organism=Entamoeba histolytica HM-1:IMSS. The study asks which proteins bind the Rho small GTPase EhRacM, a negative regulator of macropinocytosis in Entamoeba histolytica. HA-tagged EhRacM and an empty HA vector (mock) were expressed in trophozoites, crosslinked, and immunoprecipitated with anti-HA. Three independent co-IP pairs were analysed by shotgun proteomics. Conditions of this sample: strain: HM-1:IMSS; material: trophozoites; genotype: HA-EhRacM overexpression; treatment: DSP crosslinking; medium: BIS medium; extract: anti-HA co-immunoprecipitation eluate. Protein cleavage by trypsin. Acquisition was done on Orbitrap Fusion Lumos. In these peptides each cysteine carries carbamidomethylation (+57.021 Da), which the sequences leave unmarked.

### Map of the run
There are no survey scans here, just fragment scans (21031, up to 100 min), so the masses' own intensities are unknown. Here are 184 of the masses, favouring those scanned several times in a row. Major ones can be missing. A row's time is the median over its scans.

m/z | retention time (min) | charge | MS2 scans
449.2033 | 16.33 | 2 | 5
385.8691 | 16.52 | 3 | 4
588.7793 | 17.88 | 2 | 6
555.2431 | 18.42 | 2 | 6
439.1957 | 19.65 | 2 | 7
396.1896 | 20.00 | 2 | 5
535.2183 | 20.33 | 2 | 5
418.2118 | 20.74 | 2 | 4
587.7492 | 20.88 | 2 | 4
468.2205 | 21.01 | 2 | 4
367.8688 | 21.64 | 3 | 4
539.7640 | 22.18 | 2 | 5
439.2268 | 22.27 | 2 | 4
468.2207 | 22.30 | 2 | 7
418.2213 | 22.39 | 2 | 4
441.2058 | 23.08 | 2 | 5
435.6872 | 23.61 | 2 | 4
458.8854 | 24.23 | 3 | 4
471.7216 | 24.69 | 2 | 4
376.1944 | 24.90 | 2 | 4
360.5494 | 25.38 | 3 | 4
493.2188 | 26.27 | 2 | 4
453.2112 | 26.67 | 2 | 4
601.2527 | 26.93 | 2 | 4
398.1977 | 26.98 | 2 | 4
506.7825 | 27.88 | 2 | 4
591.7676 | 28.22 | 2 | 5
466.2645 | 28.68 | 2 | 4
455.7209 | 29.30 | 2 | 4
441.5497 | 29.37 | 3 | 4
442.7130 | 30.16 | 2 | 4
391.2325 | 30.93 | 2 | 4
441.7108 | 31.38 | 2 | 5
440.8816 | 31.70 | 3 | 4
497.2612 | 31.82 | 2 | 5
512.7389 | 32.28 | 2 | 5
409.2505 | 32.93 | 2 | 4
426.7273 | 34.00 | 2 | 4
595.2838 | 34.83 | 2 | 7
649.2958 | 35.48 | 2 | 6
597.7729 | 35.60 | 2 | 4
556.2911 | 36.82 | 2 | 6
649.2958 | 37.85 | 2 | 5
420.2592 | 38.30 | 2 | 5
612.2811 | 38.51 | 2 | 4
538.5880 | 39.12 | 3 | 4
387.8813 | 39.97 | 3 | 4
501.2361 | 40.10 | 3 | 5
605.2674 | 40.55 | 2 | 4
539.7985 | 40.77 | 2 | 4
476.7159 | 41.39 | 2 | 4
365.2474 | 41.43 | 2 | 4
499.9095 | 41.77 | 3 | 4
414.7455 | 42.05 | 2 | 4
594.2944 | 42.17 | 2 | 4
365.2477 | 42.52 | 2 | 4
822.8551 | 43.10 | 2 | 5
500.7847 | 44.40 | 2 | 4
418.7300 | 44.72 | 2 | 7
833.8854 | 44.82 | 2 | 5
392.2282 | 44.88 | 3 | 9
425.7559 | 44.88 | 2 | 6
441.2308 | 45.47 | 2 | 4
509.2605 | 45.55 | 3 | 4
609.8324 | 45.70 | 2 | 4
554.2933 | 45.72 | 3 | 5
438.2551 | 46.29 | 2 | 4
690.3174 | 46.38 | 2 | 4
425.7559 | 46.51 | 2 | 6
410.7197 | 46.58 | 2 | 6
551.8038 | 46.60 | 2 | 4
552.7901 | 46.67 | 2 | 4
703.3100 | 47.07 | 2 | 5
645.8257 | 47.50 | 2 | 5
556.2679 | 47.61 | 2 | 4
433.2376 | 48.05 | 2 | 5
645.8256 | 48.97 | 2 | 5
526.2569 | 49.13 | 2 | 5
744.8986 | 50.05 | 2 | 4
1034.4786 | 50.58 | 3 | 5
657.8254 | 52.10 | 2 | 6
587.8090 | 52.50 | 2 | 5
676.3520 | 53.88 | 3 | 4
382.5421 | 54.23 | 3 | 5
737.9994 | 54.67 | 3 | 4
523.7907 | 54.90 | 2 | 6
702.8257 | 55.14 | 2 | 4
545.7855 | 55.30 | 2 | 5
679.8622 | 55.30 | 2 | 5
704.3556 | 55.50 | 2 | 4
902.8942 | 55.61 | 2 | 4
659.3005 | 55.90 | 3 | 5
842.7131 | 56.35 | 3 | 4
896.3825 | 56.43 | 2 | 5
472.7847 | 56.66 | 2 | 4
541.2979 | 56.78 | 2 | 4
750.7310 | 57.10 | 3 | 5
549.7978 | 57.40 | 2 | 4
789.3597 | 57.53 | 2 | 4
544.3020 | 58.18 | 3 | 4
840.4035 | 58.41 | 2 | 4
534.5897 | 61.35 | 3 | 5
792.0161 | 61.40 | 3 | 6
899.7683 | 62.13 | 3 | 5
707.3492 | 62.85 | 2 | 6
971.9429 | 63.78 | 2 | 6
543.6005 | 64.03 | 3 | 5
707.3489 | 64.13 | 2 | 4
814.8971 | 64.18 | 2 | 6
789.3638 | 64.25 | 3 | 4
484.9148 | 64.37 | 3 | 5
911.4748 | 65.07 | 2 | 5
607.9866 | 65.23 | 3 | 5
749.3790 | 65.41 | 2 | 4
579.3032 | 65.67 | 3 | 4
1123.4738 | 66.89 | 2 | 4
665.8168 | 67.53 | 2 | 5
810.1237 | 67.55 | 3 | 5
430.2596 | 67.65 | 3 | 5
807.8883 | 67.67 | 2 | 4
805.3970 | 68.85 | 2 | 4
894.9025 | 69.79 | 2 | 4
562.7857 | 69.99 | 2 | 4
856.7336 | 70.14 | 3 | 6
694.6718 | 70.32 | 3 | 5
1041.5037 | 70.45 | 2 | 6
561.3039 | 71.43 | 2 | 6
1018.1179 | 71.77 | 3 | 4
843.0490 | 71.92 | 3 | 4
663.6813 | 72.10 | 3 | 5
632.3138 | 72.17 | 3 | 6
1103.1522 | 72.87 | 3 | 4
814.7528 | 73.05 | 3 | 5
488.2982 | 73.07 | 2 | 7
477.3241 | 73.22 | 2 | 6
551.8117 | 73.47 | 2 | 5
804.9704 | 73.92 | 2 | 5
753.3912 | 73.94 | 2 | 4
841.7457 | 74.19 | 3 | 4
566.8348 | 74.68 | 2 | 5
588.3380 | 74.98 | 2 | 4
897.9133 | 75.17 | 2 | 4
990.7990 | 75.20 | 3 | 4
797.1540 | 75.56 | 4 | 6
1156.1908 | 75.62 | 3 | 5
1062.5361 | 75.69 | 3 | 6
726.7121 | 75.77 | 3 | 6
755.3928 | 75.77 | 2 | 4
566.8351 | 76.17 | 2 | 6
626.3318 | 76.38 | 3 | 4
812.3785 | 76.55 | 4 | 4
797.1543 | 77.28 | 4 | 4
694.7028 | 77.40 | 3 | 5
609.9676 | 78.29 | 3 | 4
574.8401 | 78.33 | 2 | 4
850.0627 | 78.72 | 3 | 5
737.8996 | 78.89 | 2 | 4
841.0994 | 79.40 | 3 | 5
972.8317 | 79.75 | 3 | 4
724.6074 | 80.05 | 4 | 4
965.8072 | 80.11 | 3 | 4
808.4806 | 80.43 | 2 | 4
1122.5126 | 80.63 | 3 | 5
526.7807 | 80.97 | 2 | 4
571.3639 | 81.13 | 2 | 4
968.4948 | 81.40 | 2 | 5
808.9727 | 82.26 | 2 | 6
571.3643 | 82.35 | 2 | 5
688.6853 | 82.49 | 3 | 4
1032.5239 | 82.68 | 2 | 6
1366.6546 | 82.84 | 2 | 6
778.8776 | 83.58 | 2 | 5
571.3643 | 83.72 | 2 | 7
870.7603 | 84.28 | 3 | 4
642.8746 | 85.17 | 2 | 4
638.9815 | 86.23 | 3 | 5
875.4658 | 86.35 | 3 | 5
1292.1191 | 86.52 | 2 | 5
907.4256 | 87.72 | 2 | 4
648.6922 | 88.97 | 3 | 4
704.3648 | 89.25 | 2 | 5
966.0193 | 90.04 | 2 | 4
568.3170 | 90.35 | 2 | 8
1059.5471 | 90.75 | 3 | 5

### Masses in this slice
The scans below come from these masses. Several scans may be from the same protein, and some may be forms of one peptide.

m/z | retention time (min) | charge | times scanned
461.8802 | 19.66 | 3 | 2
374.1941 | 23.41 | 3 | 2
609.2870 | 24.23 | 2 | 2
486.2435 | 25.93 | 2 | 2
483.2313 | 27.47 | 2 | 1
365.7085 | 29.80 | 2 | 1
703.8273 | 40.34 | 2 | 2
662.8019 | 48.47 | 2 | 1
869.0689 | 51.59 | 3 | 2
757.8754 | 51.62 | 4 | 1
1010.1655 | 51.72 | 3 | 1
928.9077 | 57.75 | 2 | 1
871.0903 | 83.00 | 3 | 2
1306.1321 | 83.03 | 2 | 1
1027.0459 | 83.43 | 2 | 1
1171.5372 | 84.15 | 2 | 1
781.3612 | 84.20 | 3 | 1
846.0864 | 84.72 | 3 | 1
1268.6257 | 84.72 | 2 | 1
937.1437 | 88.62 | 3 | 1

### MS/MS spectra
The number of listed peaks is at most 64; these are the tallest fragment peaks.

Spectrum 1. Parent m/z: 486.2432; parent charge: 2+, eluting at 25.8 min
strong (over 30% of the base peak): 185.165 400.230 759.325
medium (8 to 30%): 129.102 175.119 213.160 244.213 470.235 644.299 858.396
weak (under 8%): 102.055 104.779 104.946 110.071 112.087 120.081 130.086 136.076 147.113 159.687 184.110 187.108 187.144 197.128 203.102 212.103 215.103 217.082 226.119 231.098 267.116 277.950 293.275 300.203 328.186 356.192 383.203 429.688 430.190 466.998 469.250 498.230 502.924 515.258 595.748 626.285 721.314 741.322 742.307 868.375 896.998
Fragment annotation: 175.119 -> y1 +R | 400.230 -> y3 +PQ | 515.258 -> y4 +D | 644.299 -> y5 +E | 759.325 -> y6 +D | 858.396 -> y7 +V | 213.160 -> b2 +LV | 328.186 -> b3 +D | 383.203 -> y3-NH3 | 498.230 -> y4-NH3 | 626.285 -> y5-H2O | 741.322 -> y6-H2O | 742.307 -> y6-NH3 | 185.165 -> a2 | 187.108 -> internal VD-CO | 215.103 -> internal VD | 226.119 -> internal PQ | 102.055 -> imm. E | 112.087 -> imm. R-NH3
What it could be:
1) LVDEDPQR 99%
Source protein: Uncharacterized protein (EHI_083620, C4M946)

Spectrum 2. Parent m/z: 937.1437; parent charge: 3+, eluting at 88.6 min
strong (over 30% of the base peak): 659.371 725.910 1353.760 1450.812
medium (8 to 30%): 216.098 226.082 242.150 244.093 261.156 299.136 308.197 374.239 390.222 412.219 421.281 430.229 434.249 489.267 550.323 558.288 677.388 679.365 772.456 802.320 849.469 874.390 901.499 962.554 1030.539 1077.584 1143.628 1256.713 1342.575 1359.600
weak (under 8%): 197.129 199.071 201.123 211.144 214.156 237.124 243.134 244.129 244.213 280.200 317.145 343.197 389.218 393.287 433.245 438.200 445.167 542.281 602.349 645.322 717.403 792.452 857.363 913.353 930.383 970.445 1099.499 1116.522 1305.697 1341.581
Fragment annotation: 261.156 -> y2 +NK | 374.239 -> y3 +L | 489.267 -> y4 +D | 602.349 -> y5 +I | 659.371 -> y6 +G | 772.456 -> y7 +L | 901.499 -> y8 +E | 1030.539 -> y9 +E | 1143.628 -> y10 +L | 1256.713 -> y11 +L | 1353.760 -> y12 +P | 677.388 -> y12++ | 1450.812 -> y13 +P | 725.910 -> y13++ | 216.098 -> b2 +NT | 317.145 -> b3 +T | 430.229 -> b4 +L | 558.288 -> b5 +Q | 645.322 -> b6 +S | 874.390 -> b8 +ND | 1116.522 -> b10 +LE | 1359.600 -> b12 +NE | 244.129 -> y2-NH3 | 717.403 -> y13-NH3++ | 199.071 -> b2-NH3 | 299.136 -> b3-H2O | 412.219 -> b4-H2O | 857.363 -> b8-NH3 | 970.445 -> b9-NH3 | 1099.499 -> b10-NH3 | 1341.581 -> b12-H2O | 1342.575 -> b12-NH3 | 211.144 -> internal PL | 214.156 -> internal LQ-CO | 226.082 -> internal EN-H2O | 242.150 -> internal LQ | 243.134 -> internal LE | 244.093 -> internal EN | 308.197 -> internal PPL | 343.197 -> internal TLQ | 421.281 -> internal PPLL | 438.200 -> internal NEPP | 445.167 -> internal QSND | 550.323 -> internal PPLLE | 679.365 -> internal PPLLEE
What it could be:
1) NTTLQSNDLENEPPLLEELGIDLNK 99%
Source protein: Protein YIPF5 (EHI_118700, B1N328)

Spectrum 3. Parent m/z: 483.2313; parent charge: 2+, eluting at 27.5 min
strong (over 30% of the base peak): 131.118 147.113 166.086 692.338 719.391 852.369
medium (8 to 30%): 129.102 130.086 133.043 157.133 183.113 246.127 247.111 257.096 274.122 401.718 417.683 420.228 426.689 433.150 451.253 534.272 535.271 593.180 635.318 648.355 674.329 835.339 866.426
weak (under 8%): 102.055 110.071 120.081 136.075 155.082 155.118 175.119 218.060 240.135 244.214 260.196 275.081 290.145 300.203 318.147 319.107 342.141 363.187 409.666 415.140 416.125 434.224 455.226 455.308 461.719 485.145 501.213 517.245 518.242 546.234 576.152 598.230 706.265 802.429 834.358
Fragment annotation: 147.113 -> y1 +K | 260.196 -> y2 +I | 420.228 -> y3 +C | 534.272 -> y4 +N | 635.318 -> y5 +T | 692.338 -> y6 +G | 852.369 -> y7 +C | 426.689 -> y7++ | 274.122 -> b2 +IC | 546.234 -> b5 +GTN | 706.265 -> b6 +C | 129.102 -> y1-H2O | 130.086 -> y1-NH3 | 517.245 -> y4-NH3 | 674.329 -> y6-H2O | 834.358 -> y7-H2O | 835.339 -> y7-NH3 | 417.683 -> y7-H2O++ | 246.127 -> a2 | 518.242 -> a5 | 218.060 -> internal CG | 275.081 -> internal NC | 319.107 -> internal CGT | 433.150 -> internal CGTN | 133.043 -> imm. C(cam)
What it could be:
1) ICGTNCIK 99%
Source protein: Uncharacterized protein (EHI_083620, C4M946)
Probably mixed in: VM[+15.9949]ALTASEK/2 at m/z 483.25, with 247.111 -> b2 | 318.147 -> b3 | 363.187 -> y3 | 434.224 -> y4 | 535.271 -> y5 | 648.355 -> y6 | 719.391 -> y7 | 866.426 -> y8

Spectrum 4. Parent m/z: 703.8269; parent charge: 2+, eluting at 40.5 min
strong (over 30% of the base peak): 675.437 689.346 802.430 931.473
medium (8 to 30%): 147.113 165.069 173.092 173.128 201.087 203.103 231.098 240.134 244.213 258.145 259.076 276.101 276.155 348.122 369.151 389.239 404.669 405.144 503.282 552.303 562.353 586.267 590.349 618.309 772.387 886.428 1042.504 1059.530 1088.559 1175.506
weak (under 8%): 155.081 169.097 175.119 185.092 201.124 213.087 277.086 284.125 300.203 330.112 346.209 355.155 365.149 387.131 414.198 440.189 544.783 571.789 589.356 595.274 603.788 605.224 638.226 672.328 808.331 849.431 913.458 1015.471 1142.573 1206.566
Fragment annotation: 147.113 -> y1 +K | 276.155 -> y2 +E | 389.239 -> y3 +I | 503.282 -> y4 +N | 618.309 -> y5 +D | 689.346 -> y6 +A | 802.430 -> y7 +L | 931.473 -> y8 +E | 1059.530 -> y9 +Q | 1206.566 -> y10 +M[+15.9949] | 603.788 -> y10++ | 201.087 -> b2 +AE | 348.122 -> b3 +M[+15.9949] | 605.224 -> b5 +QE | 258.145 -> y2-H2O | 913.458 -> y8-H2O | 1042.504 -> y9-NH3 | 1142.573 -> y10-CH4SO | 571.789 -> y10-CH4SO++ | 595.274 -> y10-NH3++ | 284.125 -> b3-CH4SO | 330.112 -> b3-H2O | 173.092 -> a2 | 259.076 -> internal EM[+15.9949]-H2O | 276.101 -> internal M[+15.9949]Q | 277.086 -> internal EM[+15.9949] | 387.131 -> internal EM[+15.9949]Q-H2O | 405.144 -> internal EM[+15.9949]Q | 414.198 -> internal LADN
What it could be:
1) AEM[+15.9949]QELADNIEK 99%
Source protein: Uncharacterized protein (EHI_083620, C4M946)
Probably mixed in: TECENGYYLEK/2 at m/z 703.30, with 231.098 -> b2 | 552.303 -> y4 | 772.387 -> y6 | 886.428 -> y7 | 1015.471 -> y8 | 1175.506 -> y9

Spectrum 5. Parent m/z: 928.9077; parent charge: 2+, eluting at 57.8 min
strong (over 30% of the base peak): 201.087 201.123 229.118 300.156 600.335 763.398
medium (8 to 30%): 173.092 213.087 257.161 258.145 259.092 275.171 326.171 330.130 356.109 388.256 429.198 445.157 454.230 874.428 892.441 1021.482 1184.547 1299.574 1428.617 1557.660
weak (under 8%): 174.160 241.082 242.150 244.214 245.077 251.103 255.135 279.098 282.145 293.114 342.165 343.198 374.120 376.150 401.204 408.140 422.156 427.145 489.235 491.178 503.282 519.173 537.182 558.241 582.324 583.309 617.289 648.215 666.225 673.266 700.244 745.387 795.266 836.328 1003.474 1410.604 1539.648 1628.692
Fragment annotation: 275.171 -> y2 +QK | 388.256 -> y3 +I | 503.282 -> y4 +D | 600.335 -> y5 +P | 763.398 -> y6 +Y | 892.441 -> y7 +E | 1021.482 -> y8 +E | 1184.547 -> y9 +Y | 1299.574 -> y10 +D | 1428.617 -> y11 +E | 1557.660 -> y12 +E | 1628.692 -> y13 +A | 229.118 -> b2 +DL | 300.156 -> b3 +A | 429.198 -> b4 +E | 558.241 -> b5 +E | 673.266 -> b6 +D | 836.328 -> b7 +Y | 257.161 -> y2-H2O | 258.145 -> y2-NH3 | 582.324 -> y5-H2O | 583.309 -> y5-NH3 | 745.387 -> y6-H2O | 874.428 -> y7-H2O | 1003.474 -> y8-H2O | 1410.604 -> y11-H2O | 1539.648 -> y12-H2O | 282.145 -> b3-H2O | 201.123 -> a2 | 401.204 -> a4 | 173.092 -> internal AE-CO | 201.087 -> internal AE | 213.087 -> internal PD | 241.082 -> internal EE-H2O | 242.150 -> internal IQ | 245.077 -> internal ED | 251.103 -> internal DY-CO | 259.092 -> internal EE | 279.098 -> internal DY | 293.114 -> internal YE | 326.171 -> internal PDI | 330.130 -> internal AEE | 356.109 -> internal EED-H2O | 374.120 -> internal EED | 376.150 -> internal YPD | 408.140 -> internal EDY | 422.156 -> internal YEE | 445.157 -> internal AEED | 454.230 -> internal PDIQ | 489.235 -> internal YPDI | 537.182 -> internal EEDY
What it could be:
1) DLAEEDYEEYPDIQK 99%
Source protein: Uncharacterized protein (EHI_083620, C4M946)

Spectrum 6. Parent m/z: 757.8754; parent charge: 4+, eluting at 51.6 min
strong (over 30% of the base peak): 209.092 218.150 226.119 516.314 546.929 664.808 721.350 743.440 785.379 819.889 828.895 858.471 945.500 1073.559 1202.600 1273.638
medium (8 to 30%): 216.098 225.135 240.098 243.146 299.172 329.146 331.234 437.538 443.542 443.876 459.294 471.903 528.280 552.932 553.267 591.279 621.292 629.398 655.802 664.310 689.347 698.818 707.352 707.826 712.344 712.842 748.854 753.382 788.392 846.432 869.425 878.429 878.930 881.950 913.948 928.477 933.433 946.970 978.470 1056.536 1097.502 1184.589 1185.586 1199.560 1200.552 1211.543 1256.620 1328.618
Fragment annotation: 218.150 -> y2 +AK | 331.234 -> y3 +I | 459.294 -> y4 +Q | 516.314 -> y5 +G | 629.398 -> y6 +I | 743.440 -> y7 +N | 858.471 -> y8 +D | 945.500 -> y9 +S | 1073.559 -> y10 +Q | 1202.600 -> y11 +E | 1273.638 -> y12 +A | 243.146 -> b2 +NK | 621.292 -> b10++ | 1328.618 -> b11 +S | 664.808 -> b11++ | 443.542 -> b11+++ | 721.350 -> b12++ +I | 785.379 -> b13++ +Q | 828.895 -> b14++ +S | 552.932 -> b14+++ | 878.429 -> b15++ +V | 913.948 -> b16++ +A | 978.470 -> b17++ +E | 1200.552 -> b21++ | 928.477 -> y9-NH3 | 1056.536 -> y10-NH3 | 528.280 -> y10-H2O++ | 1184.589 -> y11-H2O | 1185.586 -> y11-NH3 | 1256.620 -> y12-NH3 | 225.135 -> b2-H2O | 226.119 -> b2-NH3 | 655.802 -> b11-H2O++ | 712.344 -> b12-H2O++ | 712.842 -> b12-NH3++ | 819.889 -> b14-H2O++ | 869.425 -> b15-H2O++ | 216.098 -> internal QS | 299.172 -> internal IGQ | 329.146 -> internal AEQ | 443.876 -> b11+++ iso1 | 553.267 -> b14+++ iso1 | 878.930 -> b15++ iso1
What it could be:
1) NKPPRPEM[+15.9949]QM[+15.9949]SIQSVAEQSDNIGQIAK 99%
Source protein: Uncharacterized protein (EHI_083620, C4M946)

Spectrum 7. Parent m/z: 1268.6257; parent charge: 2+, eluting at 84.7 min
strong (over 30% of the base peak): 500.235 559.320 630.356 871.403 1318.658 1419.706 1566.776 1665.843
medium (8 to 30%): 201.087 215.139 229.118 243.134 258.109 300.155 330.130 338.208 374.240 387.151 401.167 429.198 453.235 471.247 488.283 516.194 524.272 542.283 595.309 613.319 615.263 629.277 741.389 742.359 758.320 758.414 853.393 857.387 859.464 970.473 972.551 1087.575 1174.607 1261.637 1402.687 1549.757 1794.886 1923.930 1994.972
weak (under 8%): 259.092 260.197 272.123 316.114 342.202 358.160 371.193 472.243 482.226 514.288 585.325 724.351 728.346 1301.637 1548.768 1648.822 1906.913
Fragment annotation: 260.197 -> y2 +LK | 374.240 -> y3 +N | 488.283 -> y4 +N | 559.320 -> y5 +A | 630.356 -> y6 +A | 758.414 -> y7 +Q | 859.464 -> y8 +T | 972.551 -> y9 +L | 1087.575 -> y10 +D | 1174.607 -> y11 +S | 1261.637 -> y12 +S | 1318.658 -> y13 +G | 1419.706 -> y14 +T | 1566.776 -> y15 +F | 1665.843 -> y16 +V | 1794.886 -> y17 +E | 1923.930 -> y18 +E | 1994.972 -> y19 +A | 243.134 -> b2 +EI | 471.247 -> b4 +LD | 542.283 -> b5 +A | 613.319 -> b6 +A | 742.359 -> b7 +E | 871.403 -> b8 +E | 970.473 -> b9 +V | 741.389 -> y7-NH3 | 1301.637 -> y13-NH3 | 1402.687 -> y14-NH3 | 1548.768 -> y15-H2O | 1549.757 -> y15-NH3 | 1648.822 -> y16-NH3 | 338.208 -> b3-H2O | 453.235 -> b4-H2O | 524.272 -> b5-H2O | 595.309 -> b6-H2O | 724.351 -> b7-H2O | 853.393 -> b8-H2O | 215.139 -> a2 | 514.288 -> a5 | 585.325 -> a6 | 201.087 -> internal AE | 229.118 -> internal LD | 258.109 -> internal DAA | 259.092 -> internal EE | 272.123 -> internal AAE | 300.155 -> internal LDA | 330.130 -> internal AEE | 342.202 -> internal ILD | 358.160 -> internal EEV | 371.193 -> internal LDAA | 387.151 -> internal DAAE | 401.167 -> internal AAEE | 429.198 -> internal AEEV
What it could be:
1) EILDAAEEVFTGSSDLTQAANNLK 99%
Source protein: Uncharacterized protein (EHI_083620, C4M946)

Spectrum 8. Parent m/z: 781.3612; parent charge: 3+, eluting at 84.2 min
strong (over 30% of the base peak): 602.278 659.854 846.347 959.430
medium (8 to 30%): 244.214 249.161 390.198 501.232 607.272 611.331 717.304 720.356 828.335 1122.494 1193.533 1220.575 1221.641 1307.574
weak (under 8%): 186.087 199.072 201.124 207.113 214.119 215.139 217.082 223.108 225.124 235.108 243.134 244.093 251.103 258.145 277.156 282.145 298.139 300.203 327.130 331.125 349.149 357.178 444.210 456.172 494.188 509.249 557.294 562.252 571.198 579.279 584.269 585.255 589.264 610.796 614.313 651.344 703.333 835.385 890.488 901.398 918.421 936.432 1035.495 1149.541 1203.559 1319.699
Fragment annotation: 390.198 -> y3 +NEK | 602.278 -> y5 +PD | 717.304 -> y6 +D | 846.347 -> y7 +E | 959.430 -> y8 +L | 1122.494 -> y9 +Y | 1193.533 -> y10 +A | 1307.574 -> y11 +N | 251.103 -> b2 +YS | 494.188 -> b4 +NE | 607.272 -> b5 +L | 720.356 -> b6 +L | 835.385 -> b7 +D | 936.432 -> b8 +T | 1035.495 -> b9 +V | 1149.541 -> b10 +N | 1220.575 -> b11 +A | 258.145 -> y2-H2O | 584.269 -> y5-H2O | 585.255 -> y5-NH3 | 828.335 -> y7-H2O | 589.264 -> b5-H2O | 703.333 -> b6-NH3 | 918.421 -> b8-H2O | 1203.559 -> b11-NH3 | 223.108 -> a2 | 579.279 -> a5 | 186.087 -> internal NA | 199.072 -> internal DT-H2O | 201.124 -> internal TV | 207.113 -> internal AY-CO | 214.119 -> internal VN | 215.139 -> internal EL-CO | 217.082 -> internal DT | 225.124 -> internal EL-H2O | 235.108 -> internal AY | 243.134 -> internal EL | 244.093 -> internal NE | 249.161 -> internal YL-CO | 277.156 -> internal YL | 327.130 -> internal PDN | 331.125 -> internal SNE | 349.149 -> internal NAY | 357.178 -> internal NEL | 444.210 -> internal SNEL | 456.172 -> internal PDNE
What it could be:
1) YSNELLDTVNAYLEDPDNEK 99%
Source protein: Uncharacterized protein (EHI_083620, C4M946)

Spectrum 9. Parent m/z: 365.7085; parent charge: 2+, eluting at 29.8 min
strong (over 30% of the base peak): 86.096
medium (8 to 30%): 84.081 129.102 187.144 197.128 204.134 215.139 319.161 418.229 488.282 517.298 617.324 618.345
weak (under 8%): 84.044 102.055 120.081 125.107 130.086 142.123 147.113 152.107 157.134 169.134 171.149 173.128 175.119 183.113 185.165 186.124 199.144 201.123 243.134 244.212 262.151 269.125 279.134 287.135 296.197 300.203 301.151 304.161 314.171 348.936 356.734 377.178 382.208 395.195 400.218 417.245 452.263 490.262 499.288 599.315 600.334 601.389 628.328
Fragment annotation: 147.113 -> y1 +K | 204.134 -> y2 +G | 488.282 -> y5 +NGI | 617.324 -> y6 +E | 243.134 -> b2 +LE | 129.102 -> y1-H2O | 130.086 -> y1-NH3 | 186.124 -> y2-H2O | 599.315 -> y6-H2O | 215.139 -> a2 | 84.044 -> imm. E-H2O | 84.081 -> imm. K-NH3 | 86.096 -> imm. L/I | 102.055 -> imm. E
What it could be:
1) LENGIGK 85%
2) something unlisted 15%
Source protein: Kinesin-like protein (EHI_140230, C4M471)

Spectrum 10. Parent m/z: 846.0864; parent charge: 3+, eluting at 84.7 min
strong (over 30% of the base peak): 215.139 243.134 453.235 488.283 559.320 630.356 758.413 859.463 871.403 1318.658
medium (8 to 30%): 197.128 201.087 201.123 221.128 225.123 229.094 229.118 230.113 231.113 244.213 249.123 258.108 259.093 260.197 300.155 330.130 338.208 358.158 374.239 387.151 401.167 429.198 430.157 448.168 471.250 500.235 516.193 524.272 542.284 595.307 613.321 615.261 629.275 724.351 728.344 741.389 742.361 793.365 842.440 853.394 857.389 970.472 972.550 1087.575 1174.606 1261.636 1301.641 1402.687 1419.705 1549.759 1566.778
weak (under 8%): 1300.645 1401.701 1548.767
The same neutral mass as scan 7, at another charge and at about the same time. Recurring here: scan 7's y8, y9, y10, y11, y12, y13, y14 and y15.
Fragment annotation: 260.197 -> y2 +LK | 374.239 -> y3 +N | 488.283 -> y4 +N | 559.320 -> y5 +A | 630.356 -> y6 +A | 758.413 -> y7 +Q | 859.463 -> y8 +T | 972.550 -> y9 +L | 1087.575 -> y10 +D | 1174.606 -> y11 +S | 1261.636 -> y12 +S | 1318.658 -> y13 +G | 1419.705 -> y14 +T | 1566.778 -> y15 +F | 243.134 -> b2 +EI | 471.250 -> b4 +LD | 542.284 -> b5 +A | 613.321 -> b6 +A | 742.361 -> b7 +E | 871.403 -> b8 +E | 970.472 -> b9 +V | 741.389 -> y7-NH3 | 842.440 -> y8-NH3 | 1300.645 -> y13-H2O | 1301.641 -> y13-NH3 | 1401.701 -> y14-H2O | 1402.687 -> y14-NH3 | 1548.767 -> y15-H2O | 1549.759 -> y15-NH3 | 225.123 -> b2-H2O | 338.208 -> b3-H2O | 453.235 -> b4-H2O | 524.272 -> b5-H2O | 595.307 -> b6-H2O | 724.351 -> b7-H2O | 853.394 -> b8-H2O | 215.139 -> a2 | 201.087 -> internal AE | 201.123 -> internal LD-CO | 221.128 -> internal FT-CO | 229.094 -> internal NN | 229.118 -> internal LD | 230.113 -> internal TQ | 231.113 -> internal FT-H2O | 249.123 -> internal FT | 258.108 -> internal DAA | 259.093 -> internal EE | 300.155 -> internal LDA | 330.130 -> internal AEE | 358.158 -> internal EEV | 387.151 -> internal DAAE | 401.167 -> internal AAEE | 429.198 -> internal AEEV
What it could be:
1) EILDAAEEVFTGSSDLTQAANNLK 99%
Source protein: Uncharacterized protein (EHI_083620, C4M946)

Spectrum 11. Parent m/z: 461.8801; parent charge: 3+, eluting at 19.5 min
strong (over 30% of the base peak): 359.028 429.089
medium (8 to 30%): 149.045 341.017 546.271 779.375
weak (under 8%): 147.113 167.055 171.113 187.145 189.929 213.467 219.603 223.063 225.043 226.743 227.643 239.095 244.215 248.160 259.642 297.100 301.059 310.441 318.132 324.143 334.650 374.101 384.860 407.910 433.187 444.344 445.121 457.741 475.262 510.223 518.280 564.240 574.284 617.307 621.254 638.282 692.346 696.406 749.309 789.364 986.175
Fragment annotation: 147.113 -> y1 +K | 248.160 -> y2 +T | 510.223 -> y4 +M[+15.9949]D | 638.282 -> y5 +Q | 433.187 -> b3 +M[+15.9949]RE | 546.271 -> b4 +L | 617.307 -> b5 +A | 574.284 -> y5-CH4SO | 621.254 -> y5-NH3 | 749.309 -> y6-H2O | 518.280 -> a4
What it could be:
1) M[+15.9949]RELAEQM[+15.9949]DTK 90%
Source protein: Uncharacterized protein (EHI_083620, C4M946)

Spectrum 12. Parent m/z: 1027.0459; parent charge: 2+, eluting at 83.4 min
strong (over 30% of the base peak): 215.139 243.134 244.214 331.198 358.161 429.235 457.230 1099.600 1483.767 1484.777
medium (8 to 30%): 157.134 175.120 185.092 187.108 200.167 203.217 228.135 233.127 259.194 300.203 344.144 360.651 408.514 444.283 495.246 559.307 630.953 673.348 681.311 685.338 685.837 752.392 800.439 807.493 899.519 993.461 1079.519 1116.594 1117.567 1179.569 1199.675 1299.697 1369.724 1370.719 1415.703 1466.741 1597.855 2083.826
Fragment annotation: 331.198 -> y3 +PSK | 444.283 -> y4 +L | 559.307 -> y5 +D | 673.348 -> y6 +N | 899.519 -> y8 +LI | 1099.600 -> y10 +AE | 1369.724 -> y13 +GNV | 1483.767 -> y14 +N | 243.134 -> b2 +LE | 358.161 -> b3 +D | 457.230 -> b4 +V | 1466.741 -> y14-NH3 | 215.139 -> a2 | 429.235 -> a4 | 185.092 -> internal PS | 228.135 -> internal IN | 344.144 -> internal EDV | 1370.719 -> y13 iso1 | 1484.777 -> y14 iso1
What it could be:
1) LEDVINGNVAELINDLPSK 99%
Source protein: GPN-loop GTPase 2 (EHI_108650, C4M844)

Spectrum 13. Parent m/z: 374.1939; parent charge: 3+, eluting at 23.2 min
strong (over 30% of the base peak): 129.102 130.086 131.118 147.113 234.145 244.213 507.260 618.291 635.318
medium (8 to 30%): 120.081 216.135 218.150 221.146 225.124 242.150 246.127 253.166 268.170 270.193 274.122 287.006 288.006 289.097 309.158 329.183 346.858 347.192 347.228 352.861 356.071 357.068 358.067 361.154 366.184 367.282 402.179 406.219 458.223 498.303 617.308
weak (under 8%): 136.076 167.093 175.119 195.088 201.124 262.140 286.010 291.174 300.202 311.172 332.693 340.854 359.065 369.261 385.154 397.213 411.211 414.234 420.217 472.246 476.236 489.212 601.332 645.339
Fragment annotation: 147.113 -> y1 +K | 218.150 -> y2 +A | 347.192 -> y3 +E | 476.236 -> y4 +E | 270.193 -> b2 +LR | 369.261 -> b3 +V | 498.303 -> b4 +E | 645.339 -> b5 +M[+15.9949] | 129.102 -> y1-H2O | 130.086 -> y1-NH3 | 201.124 -> y2-NH3 | 329.183 -> y3-H2O | 458.223 -> y4-H2O | 253.166 -> b2-NH3 | 352.861 -> parent-CH4SO+++
What it could be:
1) LRVEM[+15.9949]EEAK 99%
Source protein: Uncharacterized protein (EHI_083620, C4M946)

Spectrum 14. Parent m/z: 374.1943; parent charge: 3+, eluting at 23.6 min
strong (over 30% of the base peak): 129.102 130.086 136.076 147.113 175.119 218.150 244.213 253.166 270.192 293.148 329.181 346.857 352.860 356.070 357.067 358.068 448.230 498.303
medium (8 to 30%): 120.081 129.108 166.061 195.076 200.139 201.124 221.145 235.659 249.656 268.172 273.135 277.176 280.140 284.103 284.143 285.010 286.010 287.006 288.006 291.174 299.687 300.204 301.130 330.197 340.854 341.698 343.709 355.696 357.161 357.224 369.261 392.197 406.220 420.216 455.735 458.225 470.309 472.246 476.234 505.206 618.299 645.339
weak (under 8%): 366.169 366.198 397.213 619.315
The same precursor as scan 13 and at about the same time. Recurring here: that scan's b2, b3, b4, b5, y1, y2 and y4.
Fragment annotation: 147.113 -> y1 +K | 218.150 -> y2 +A | 476.234 -> y4 +EE | 270.192 -> b2 +LR | 369.261 -> b3 +V | 498.303 -> b4 +E | 249.656 -> b4++ | 645.339 -> b5 +M[+15.9949] | 129.102 -> y1-H2O | 130.086 -> y1-NH3 | 200.139 -> y2-H2O | 201.124 -> y2-NH3 | 329.181 -> y3-H2O | 458.225 -> y4-H2O | 253.166 -> b2-NH3 | 470.309 -> a4 | 352.860 -> parent-CH4SO+++
What it could be:
1) LRVEM[+15.9949]EEAK 99%
Source protein: Uncharacterized protein (EHI_083620, C4M946)

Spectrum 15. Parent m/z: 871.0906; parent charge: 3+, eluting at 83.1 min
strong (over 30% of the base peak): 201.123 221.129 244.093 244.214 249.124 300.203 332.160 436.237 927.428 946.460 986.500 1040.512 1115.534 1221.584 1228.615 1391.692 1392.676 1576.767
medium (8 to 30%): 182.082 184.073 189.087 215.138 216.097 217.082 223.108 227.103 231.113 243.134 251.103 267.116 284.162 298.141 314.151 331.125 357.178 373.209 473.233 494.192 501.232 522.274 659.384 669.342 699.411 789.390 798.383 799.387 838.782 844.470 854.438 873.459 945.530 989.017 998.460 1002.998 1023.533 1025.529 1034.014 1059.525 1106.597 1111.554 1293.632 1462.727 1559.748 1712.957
Relative to scan 8, this peptide measures about 269.19 Da heavier. The peaks in common include scan 8's b2 and b4. Moved by the same mass: scan 8's y3 to 659.384 (y5 here), y6 to 986.500 (y8 here), y7 to 1115.534 (y9 here), y8 to 1228.615 (y10 here), y9 to 1391.692 (y11 here).
Fragment annotation: 659.384 -> y5 | 436.237 -> y7++ +PD | 986.500 -> y8 +D | 1115.534 -> y9 +E | 1228.615 -> y10 +L | 1391.692 -> y11 +Y | 1462.727 -> y12 +A | 1576.767 -> y13 +N | 946.460 -> y16++ +DTV | 1002.998 -> y17++ +L | 1059.525 -> y18++ +L | 251.103 -> b2 +YS | 494.192 -> b4 +NE | 854.438 -> y7-NH3 | 1559.748 -> y13-NH3 | 223.108 -> a2 | 331.125 -> internal SNE | 357.178 -> internal NEL
What it could be:
1) YSNELLDTVNAYLEDPDNEKLR 99%
Source protein: Uncharacterized protein (EHI_083620, C4M946)

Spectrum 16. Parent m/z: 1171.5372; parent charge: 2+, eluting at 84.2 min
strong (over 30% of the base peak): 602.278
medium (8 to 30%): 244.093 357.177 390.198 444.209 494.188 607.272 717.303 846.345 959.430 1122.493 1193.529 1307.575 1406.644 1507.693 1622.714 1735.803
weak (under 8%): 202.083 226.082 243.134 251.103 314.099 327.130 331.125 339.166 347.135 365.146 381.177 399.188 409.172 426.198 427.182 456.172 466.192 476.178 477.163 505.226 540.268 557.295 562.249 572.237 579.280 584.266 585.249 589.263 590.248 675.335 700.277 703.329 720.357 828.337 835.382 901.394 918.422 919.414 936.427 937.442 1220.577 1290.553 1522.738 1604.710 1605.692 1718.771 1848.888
The same neutral mass as scan 8, at another charge and at about the same time. Recurring here: that scan's y3, y5, y6, y7, y8, y9, y10 and y11.
Fragment annotation: 390.198 -> y3 +NEK | 505.226 -> y4 +D | 602.278 -> y5 +P | 717.303 -> y6 +D | 846.345 -> y7 +E | 959.430 -> y8 +L | 1122.493 -> y9 +Y | 1193.529 -> y10 +A | 1307.575 -> y11 +N | 1406.644 -> y12 +V | 1507.693 -> y13 +T | 1622.714 -> y14 +D | 1735.803 -> y15 +L | 1848.888 -> y16 +L | 251.103 -> b2 +YS | 365.146 -> b3 +N | 494.188 -> b4 +E | 607.272 -> b5 +L | 720.357 -> b6 +L | 835.382 -> b7 +D | 936.427 -> b8 +T | 1220.577 -> b11 +VNA | 584.266 -> y5-H2O | 585.249 -> y5-NH3 | 700.277 -> y6-NH3 | 828.337 -> y7-H2O | 1290.553 -> y11-NH3 | 1604.710 -> y14-H2O | 1605.692 -> y14-NH3 | 1718.771 -> y15-NH3 | 347.135 -> b3-H2O | 476.178 -> b4-H2O | 477.163 -> b4-NH3 | 589.263 -> b5-H2O | 590.248 -> b5-NH3 | 703.329 -> b6-NH3 | 918.422 -> b8-H2O | 466.192 -> a4 | 579.280 -> a5 | 202.083 -> internal SN | 226.082 -> internal NE-H2O | 243.134 -> internal EL | 244.093 -> internal NE | 327.130 -> internal PDN | 331.125 -> internal SNE | 339.166 -> internal NEL-H2O | 357.177 -> internal NEL | 444.209 -> internal SNEL | 456.172 -> internal PDNE
What it could be:
1) YSNELLDTVNAYLEDPDNEK 99%
Source protein: Uncharacterized protein (EHI_083620, C4M946)

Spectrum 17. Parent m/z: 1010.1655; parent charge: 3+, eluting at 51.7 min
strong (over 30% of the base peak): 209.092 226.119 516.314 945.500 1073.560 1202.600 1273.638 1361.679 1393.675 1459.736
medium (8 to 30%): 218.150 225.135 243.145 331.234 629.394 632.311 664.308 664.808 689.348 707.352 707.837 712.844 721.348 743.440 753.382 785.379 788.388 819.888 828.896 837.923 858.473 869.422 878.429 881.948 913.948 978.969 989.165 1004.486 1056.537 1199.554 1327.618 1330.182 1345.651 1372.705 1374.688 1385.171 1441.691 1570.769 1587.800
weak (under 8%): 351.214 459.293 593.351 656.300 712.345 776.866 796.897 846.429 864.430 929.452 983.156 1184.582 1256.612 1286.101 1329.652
Same neutral mass as scan 6, at another charge and at about the same time. Recurring here: that scan's y5, y6, y7, y8, y9, y10, y11 and y12.
Fragment annotation: 218.150 -> y2 +AK | 331.234 -> y3 +I | 459.293 -> y4 +Q | 516.314 -> y5 +G | 629.394 -> y6 +I | 743.440 -> y7 +N | 858.473 -> y8 +D | 945.500 -> y9 +S | 1073.560 -> y10 +Q | 1202.600 -> y11 +E | 1273.638 -> y12 +A | 1372.705 -> y13 +V | 1459.736 -> y14 +S | 1587.800 -> y15 +Q | 1393.675 -> y25++ | 929.452 -> y25+++ | 243.145 -> b2 +NK | 593.351 -> b5 +PPR | 664.808 -> b11++ | 1441.691 -> b12 +I | 721.348 -> b12++ | 785.379 -> b13++ +Q | 828.896 -> b14++ +S | 878.429 -> b15++ +V | 913.948 -> b16++ +A | 1056.537 -> y10-NH3 | 1184.582 -> y11-H2O | 1256.612 -> y12-NH3 | 1570.769 -> y15-NH3 | 1361.679 -> y25-CH4SO++ | 1385.171 -> y25-NH3++ | 225.135 -> b2-H2O | 226.119 -> b2-NH3 | 656.300 -> b11-NH3++ | 712.345 -> b12-H2O++ | 776.866 -> b13-NH3++ | 819.888 -> b14-H2O++ | 869.422 -> b15-H2O++ | 1004.486 -> parent-NH3+++ | 351.214 -> internal PPR | 712.844 -> b12-H2O++ iso1
What it could be:
1) NKPPRPEM[+15.9949]QM[+15.9949]SIQSVAEQSDNIGQIAK 99%
Source protein: Uncharacterized protein (EHI_083620, C4M946)

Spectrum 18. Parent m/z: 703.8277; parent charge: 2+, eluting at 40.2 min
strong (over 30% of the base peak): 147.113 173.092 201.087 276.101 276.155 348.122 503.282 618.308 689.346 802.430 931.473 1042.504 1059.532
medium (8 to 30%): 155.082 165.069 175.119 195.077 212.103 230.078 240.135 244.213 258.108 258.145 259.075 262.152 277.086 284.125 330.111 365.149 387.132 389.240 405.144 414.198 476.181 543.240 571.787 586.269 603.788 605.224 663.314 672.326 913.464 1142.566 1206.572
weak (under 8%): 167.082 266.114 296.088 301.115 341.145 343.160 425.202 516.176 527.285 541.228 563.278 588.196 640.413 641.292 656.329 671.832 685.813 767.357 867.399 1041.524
The same precursor as scan 4 and at about the same time. Shared peaks include that scan's y4, y5, y6, y7, y8, y9, y10 and y10++.
Fragment annotation: 147.113 -> y1 +K | 276.155 -> y2 +E | 389.240 -> y3 +I | 503.282 -> y4 +N | 618.308 -> y5 +D | 689.346 -> y6 +A | 802.430 -> y7 +L | 931.473 -> y8 +E | 1059.532 -> y9 +Q | 1206.572 -> y10 +M[+15.9949] | 603.788 -> y10++ | 201.087 -> b2 +AE | 348.122 -> b3 +M[+15.9949] | 476.181 -> b4 +Q | 605.224 -> b5 +E | 258.145 -> y2-H2O | 672.326 -> y6-NH3 | 913.464 -> y8-H2O | 1041.524 -> y9-H2O | 1042.504 -> y9-NH3 | 1142.566 -> y10-CH4SO | 571.787 -> y10-CH4SO++ | 284.125 -> b3-CH4SO | 330.111 -> b3-H2O | 541.228 -> b5-CH4SO | 588.196 -> b5-NH3 | 173.092 -> a2 | 671.832 -> parent-CH4SO++ | 230.078 -> internal DN | 258.108 -> internal QE | 259.075 -> internal EM[+15.9949]-H2O | 276.101 -> internal M[+15.9949]Q | 277.086 -> internal EM[+15.9949] | 301.115 -> internal ADN | 343.160 -> internal DNI | 387.132 -> internal EM[+15.9949]Q-H2O | 405.144 -> internal EM[+15.9949]Q | 414.198 -> internal LADN
What it could be:
1) AEM[+15.9949]QELADNIEK 99%
Source protein: Uncharacterized protein (EHI_083620, C4M946)

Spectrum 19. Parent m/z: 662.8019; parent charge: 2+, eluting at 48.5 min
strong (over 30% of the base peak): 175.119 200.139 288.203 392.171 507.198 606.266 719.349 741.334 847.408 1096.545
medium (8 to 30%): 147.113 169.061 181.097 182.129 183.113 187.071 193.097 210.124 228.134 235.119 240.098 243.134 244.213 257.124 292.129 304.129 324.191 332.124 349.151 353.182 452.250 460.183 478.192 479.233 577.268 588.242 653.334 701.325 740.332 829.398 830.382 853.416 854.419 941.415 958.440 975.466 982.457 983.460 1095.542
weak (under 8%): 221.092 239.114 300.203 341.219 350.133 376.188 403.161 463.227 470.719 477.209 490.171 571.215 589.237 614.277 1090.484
Fragment annotation: 175.119 -> y1 +R | 392.171 -> y3 +GC | 507.198 -> y4 +D | 606.266 -> y5 +V | 847.408 -> y7 +QL | 975.466 -> y8 +Q | 187.071 -> b2 +EG | 350.133 -> b3 +Y | 478.192 -> b4 +Q | 490.171 -> y4-NH3 | 829.398 -> y7-H2O | 830.382 -> y7-NH3 | 958.440 -> y8-NH3 | 479.233 -> y8-H2O++ | 169.061 -> b2-H2O | 332.124 -> b3-H2O | 460.183 -> b4-H2O | 588.242 -> b5-H2O | 701.325 -> b6-H2O | 193.097 -> internal GY-CO | 221.092 -> internal GY | 257.124 -> internal QQ | 292.129 -> internal YQ | 349.151 -> internal GYQ | 477.209 -> internal GYQQ
What it could be:
1) EGYQQLVDGCR 99%
Source protein: Uncharacterized protein (EHI_083620, C4M946)
Probably mixed in: QVLEIYNSSNR/2 at m/z 661.84, with 228.134 -> b2 | 341.219 -> b3 | 463.227 -> y4 | 577.268 -> y5 | 740.332 -> y6 | 853.416 -> y7 | 982.457 -> y8 | 1095.542 -> y9

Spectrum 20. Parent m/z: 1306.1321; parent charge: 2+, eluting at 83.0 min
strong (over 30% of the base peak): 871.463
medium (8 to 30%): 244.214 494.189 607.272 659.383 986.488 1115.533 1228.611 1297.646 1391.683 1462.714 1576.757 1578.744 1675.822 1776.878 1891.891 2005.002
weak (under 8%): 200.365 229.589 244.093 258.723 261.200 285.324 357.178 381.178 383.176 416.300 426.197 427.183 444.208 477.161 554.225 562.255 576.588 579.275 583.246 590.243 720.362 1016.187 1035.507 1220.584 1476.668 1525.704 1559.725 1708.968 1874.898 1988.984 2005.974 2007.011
Same neutral mass as scan 15, in a different charge state and at about the same time. Recurring here: that scan's b4, y5, y8, y9, y10, y11, y12 and y13.
Fragment annotation: 416.300 -> y3 +KLR | 659.383 -> y5 +NE | 871.463 -> y7 +PD | 986.488 -> y8 +D | 1115.533 -> y9 +E | 1228.611 -> y10 +L | 1391.683 -> y11 +Y | 1462.714 -> y12 +A | 1576.757 -> y13 +N | 1675.822 -> y14 +V | 1776.878 -> y15 +T | 1891.891 -> y16 +D | 2005.002 -> y17 +L | 494.189 -> b4 | 607.272 -> b5 +L | 720.362 -> b6 +L | 1035.507 -> b9 +DTV | 1220.584 -> b11 +NA | 1559.725 -> y13-NH3 | 1874.898 -> y16-NH3 | 477.161 -> b4-NH3 | 590.243 -> b5-NH3 | 579.275 -> a5 | 244.093 -> internal NE | 357.178 -> internal NEL | 444.208 -> internal SNEL
What it could be:
1) YSNELLDTVNAYLEDPDNEKLR 99%
Source protein: Uncharacterized protein (EHI_083620, C4M946)

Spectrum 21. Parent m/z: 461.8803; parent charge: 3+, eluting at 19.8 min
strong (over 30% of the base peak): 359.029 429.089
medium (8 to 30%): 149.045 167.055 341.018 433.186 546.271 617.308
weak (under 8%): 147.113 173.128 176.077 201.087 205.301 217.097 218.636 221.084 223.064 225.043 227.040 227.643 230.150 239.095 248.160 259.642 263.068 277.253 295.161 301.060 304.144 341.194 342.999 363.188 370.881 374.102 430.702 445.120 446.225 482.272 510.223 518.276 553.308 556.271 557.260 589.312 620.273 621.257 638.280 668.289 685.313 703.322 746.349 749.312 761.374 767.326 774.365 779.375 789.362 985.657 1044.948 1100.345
The same precursor as scan 11 and at about the same time. The peaks in common include scan 11's b3, b4, b5, y1, y2, y4 and y5.
Fragment annotation: 147.113 -> y1 +K | 248.160 -> y2 +T | 363.188 -> y3 +D | 510.223 -> y4 +M[+15.9949] | 638.280 -> y5 +Q | 767.326 -> y6 +E | 304.144 -> b2 +M[+15.9949]R | 433.186 -> b3 +E | 217.097 -> b3++ | 546.271 -> b4 +L | 617.308 -> b5 +A | 746.349 -> b6 +E | 230.150 -> y2-H2O | 446.225 -> y4-CH4SO | 620.273 -> y5-H2O | 621.257 -> y5-NH3 | 703.322 -> y6-CH4SO | 749.312 -> y6-H2O | 774.365 -> y7-CH4SO | 482.272 -> b4-CH4SO | 553.308 -> b5-CH4SO | 518.276 -> a4 | 589.312 -> a5
What it could be:
1) M[+15.9949]RELAEQM[+15.9949]DTK 99%
Source protein: Uncharacterized protein (EHI_083620, C4M946)

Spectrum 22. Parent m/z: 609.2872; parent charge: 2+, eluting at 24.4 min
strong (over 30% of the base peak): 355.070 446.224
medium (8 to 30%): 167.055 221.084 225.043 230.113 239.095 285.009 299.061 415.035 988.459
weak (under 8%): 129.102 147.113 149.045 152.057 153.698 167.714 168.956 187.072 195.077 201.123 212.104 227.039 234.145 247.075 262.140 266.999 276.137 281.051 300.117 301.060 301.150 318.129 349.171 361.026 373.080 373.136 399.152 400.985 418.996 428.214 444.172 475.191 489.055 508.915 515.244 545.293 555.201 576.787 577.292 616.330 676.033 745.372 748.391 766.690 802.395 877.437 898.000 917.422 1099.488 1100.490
Fragment annotation: 147.113 -> y1 +K | 262.140 -> y2 +D | 349.171 -> y3 +S | 446.224 -> y4 +P | 545.293 -> y5 +V | 616.330 -> y6 +A | 745.372 -> y7 +E | 802.395 -> y8 +G | 917.422 -> y9 +D | 988.459 -> y10 +A | 230.113 -> b2 +TQ | 301.150 -> b3 +A | 129.102 -> y1-H2O | 428.214 -> y4-H2O | 1099.488 -> y11-NH3 | 212.104 -> b2-H2O | 399.152 -> b4-NH3 | 300.117 -> internal PSD | 373.136 -> internal ADGE | 1100.490 -> y11-NH3 iso1
What it could be:
1) TQADGEAVPSDK 99%
Source protein: Uncharacterized protein (EHI_083620, C4M946)

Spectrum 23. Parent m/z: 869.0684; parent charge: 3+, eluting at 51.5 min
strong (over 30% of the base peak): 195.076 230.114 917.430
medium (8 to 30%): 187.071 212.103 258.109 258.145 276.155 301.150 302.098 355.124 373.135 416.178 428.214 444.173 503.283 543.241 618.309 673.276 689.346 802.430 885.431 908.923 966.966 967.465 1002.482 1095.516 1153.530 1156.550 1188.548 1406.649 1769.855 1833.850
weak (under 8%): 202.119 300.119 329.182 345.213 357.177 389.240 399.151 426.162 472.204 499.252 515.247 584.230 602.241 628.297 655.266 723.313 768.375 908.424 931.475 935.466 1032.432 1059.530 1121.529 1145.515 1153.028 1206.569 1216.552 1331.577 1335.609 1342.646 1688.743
Compared with scan 18, this peptide measures about 1198.54 Da heavier. The peaks in common include scan 18's y3, y4, y5, y6, y7, y8, y9 and y10.
Fragment annotation: 276.155 -> y2 +EK | 389.240 -> y3 +I | 503.283 -> y4 +N | 618.309 -> y5 +D | 689.346 -> y6 +A | 802.430 -> y7 +L | 931.475 -> y8 +E | 1059.530 -> y9 +Q | 1206.569 -> y10 +M[+15.9949] | 1335.609 -> y11 +E | 1406.649 -> y12 +A | 1833.850 -> y16 | 917.430 -> y16++ | 966.966 -> y17++ +V | 1002.482 -> y18++ +A | 1095.516 -> y20++ +GE | 1153.028 -> y21++ +D | 1188.548 -> y22++ +A | 230.114 -> b2 +TQ | 301.150 -> b3 +A | 416.178 -> b4 +D | 602.241 -> b6 +GE | 673.276 -> b7 +A | 258.145 -> y2-H2O | 1342.646 -> y12-CH4SO | 1769.855 -> y16-CH4SO | 885.431 -> y16-CH4SO++ | 908.424 -> y16-H2O++ | 908.923 -> y16-NH3++ | 1156.550 -> y22-CH4SO++ | 212.103 -> b2-H2O | 399.151 -> b4-NH3 | 584.230 -> b6-H2O | 655.266 -> b7-H2O | 202.119 -> a2 | 187.071 -> internal AD | 258.109 -> internal QE | 300.119 -> internal PSD | 302.098 -> internal DGE | 329.182 -> internal KAE | 357.177 -> internal NIE | 373.135 -> internal ADGE | 428.214 -> internal PSDK | 472.204 -> internal DNIE | 499.252 -> internal PSDKA | 628.297 -> internal PSDKAE | 967.465 -> y17++ iso1 | 1153.530 -> y21++ iso1
What it could be:
1) TQADGEAVPSDKAEM[+15.9949]QELADNIEK 99%
Source protein: Uncharacterized protein (EHI_083620, C4M946)

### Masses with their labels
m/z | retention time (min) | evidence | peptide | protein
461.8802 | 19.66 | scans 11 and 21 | M[+15.9949]RELAEQM[+15.9949]DTK | Uncharacterized protein (C4M946)
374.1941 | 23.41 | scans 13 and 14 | LRVEM[+15.9949]EEAK | Uncharacterized protein (C4M946)
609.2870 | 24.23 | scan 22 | TQADGEAVPSDK | Uncharacterized protein (C4M946)
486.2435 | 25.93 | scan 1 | LVDEDPQR | Uncharacterized protein (C4M946)
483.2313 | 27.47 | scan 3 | ICGTNCIK | Uncharacterized protein (C4M946)
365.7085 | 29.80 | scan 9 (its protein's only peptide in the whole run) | LENGIGK | Kinesin-like protein (C4M471) (rests on one peptide)
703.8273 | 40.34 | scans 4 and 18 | AEM[+15.9949]QELADNIEK | Uncharacterized protein (C4M946)
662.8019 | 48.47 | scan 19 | EGYQQLVDGCR | Uncharacterized protein (C4M946)
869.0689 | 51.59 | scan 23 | TQADGEAVPSDKAEM[+15.9949]QELADNIEK | Uncharacterized protein (C4M946)
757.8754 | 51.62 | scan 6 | NKPPRPEM[+15.9949]QM[+15.9949]SIQSVAEQSDNIGQIAK | Uncharacterized protein (C4M946)
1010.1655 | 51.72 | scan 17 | NKPPRPEM[+15.9949]QM[+15.9949]SIQSVAEQSDNIGQIAK | Uncharacterized protein (C4M946)
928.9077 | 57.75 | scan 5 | DLAEEDYEEYPDIQK | Uncharacterized protein (C4M946)
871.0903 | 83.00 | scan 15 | YSNELLDTVNAYLEDPDNEKLR | Uncharacterized protein (C4M946)
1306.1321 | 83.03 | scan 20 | YSNELLDTVNAYLEDPDNEKLR | Uncharacterized protein (C4M946)
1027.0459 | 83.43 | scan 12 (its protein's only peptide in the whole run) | LEDVINGNVAELINDLPSK | GPN-loop GTPase 2 (C4M844) (rests on one peptide)
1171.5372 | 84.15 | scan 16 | YSNELLDTVNAYLEDPDNEK | Uncharacterized protein (C4M946)
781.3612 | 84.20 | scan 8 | YSNELLDTVNAYLEDPDNEK | Uncharacterized protein (C4M946)
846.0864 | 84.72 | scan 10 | EILDAAEEVFTGSSDLTQAANNLK | Uncharacterized protein (C4M946)
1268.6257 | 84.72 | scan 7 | EILDAAEEVFTGSSDLTQAANNLK | Uncharacterized protein (C4M946)
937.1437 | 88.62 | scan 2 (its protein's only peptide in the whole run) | NTTLQSNDLENEPPLLEELGIDLNK | Protein YIPF5 (B1N328) (rests on one peptide)

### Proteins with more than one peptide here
- Scans 1, 3, 4, 5, 6, 7, 8, 10, 11, 13, 14, 15, 16, 17, 18, 19, 20, 21, 22 and 23: 13 peptides of Uncharacterized protein (EHI_083620, C4M946). These scans cover residues 39-104, 110-128, 148-166 and 187-239 of its 1653 residues.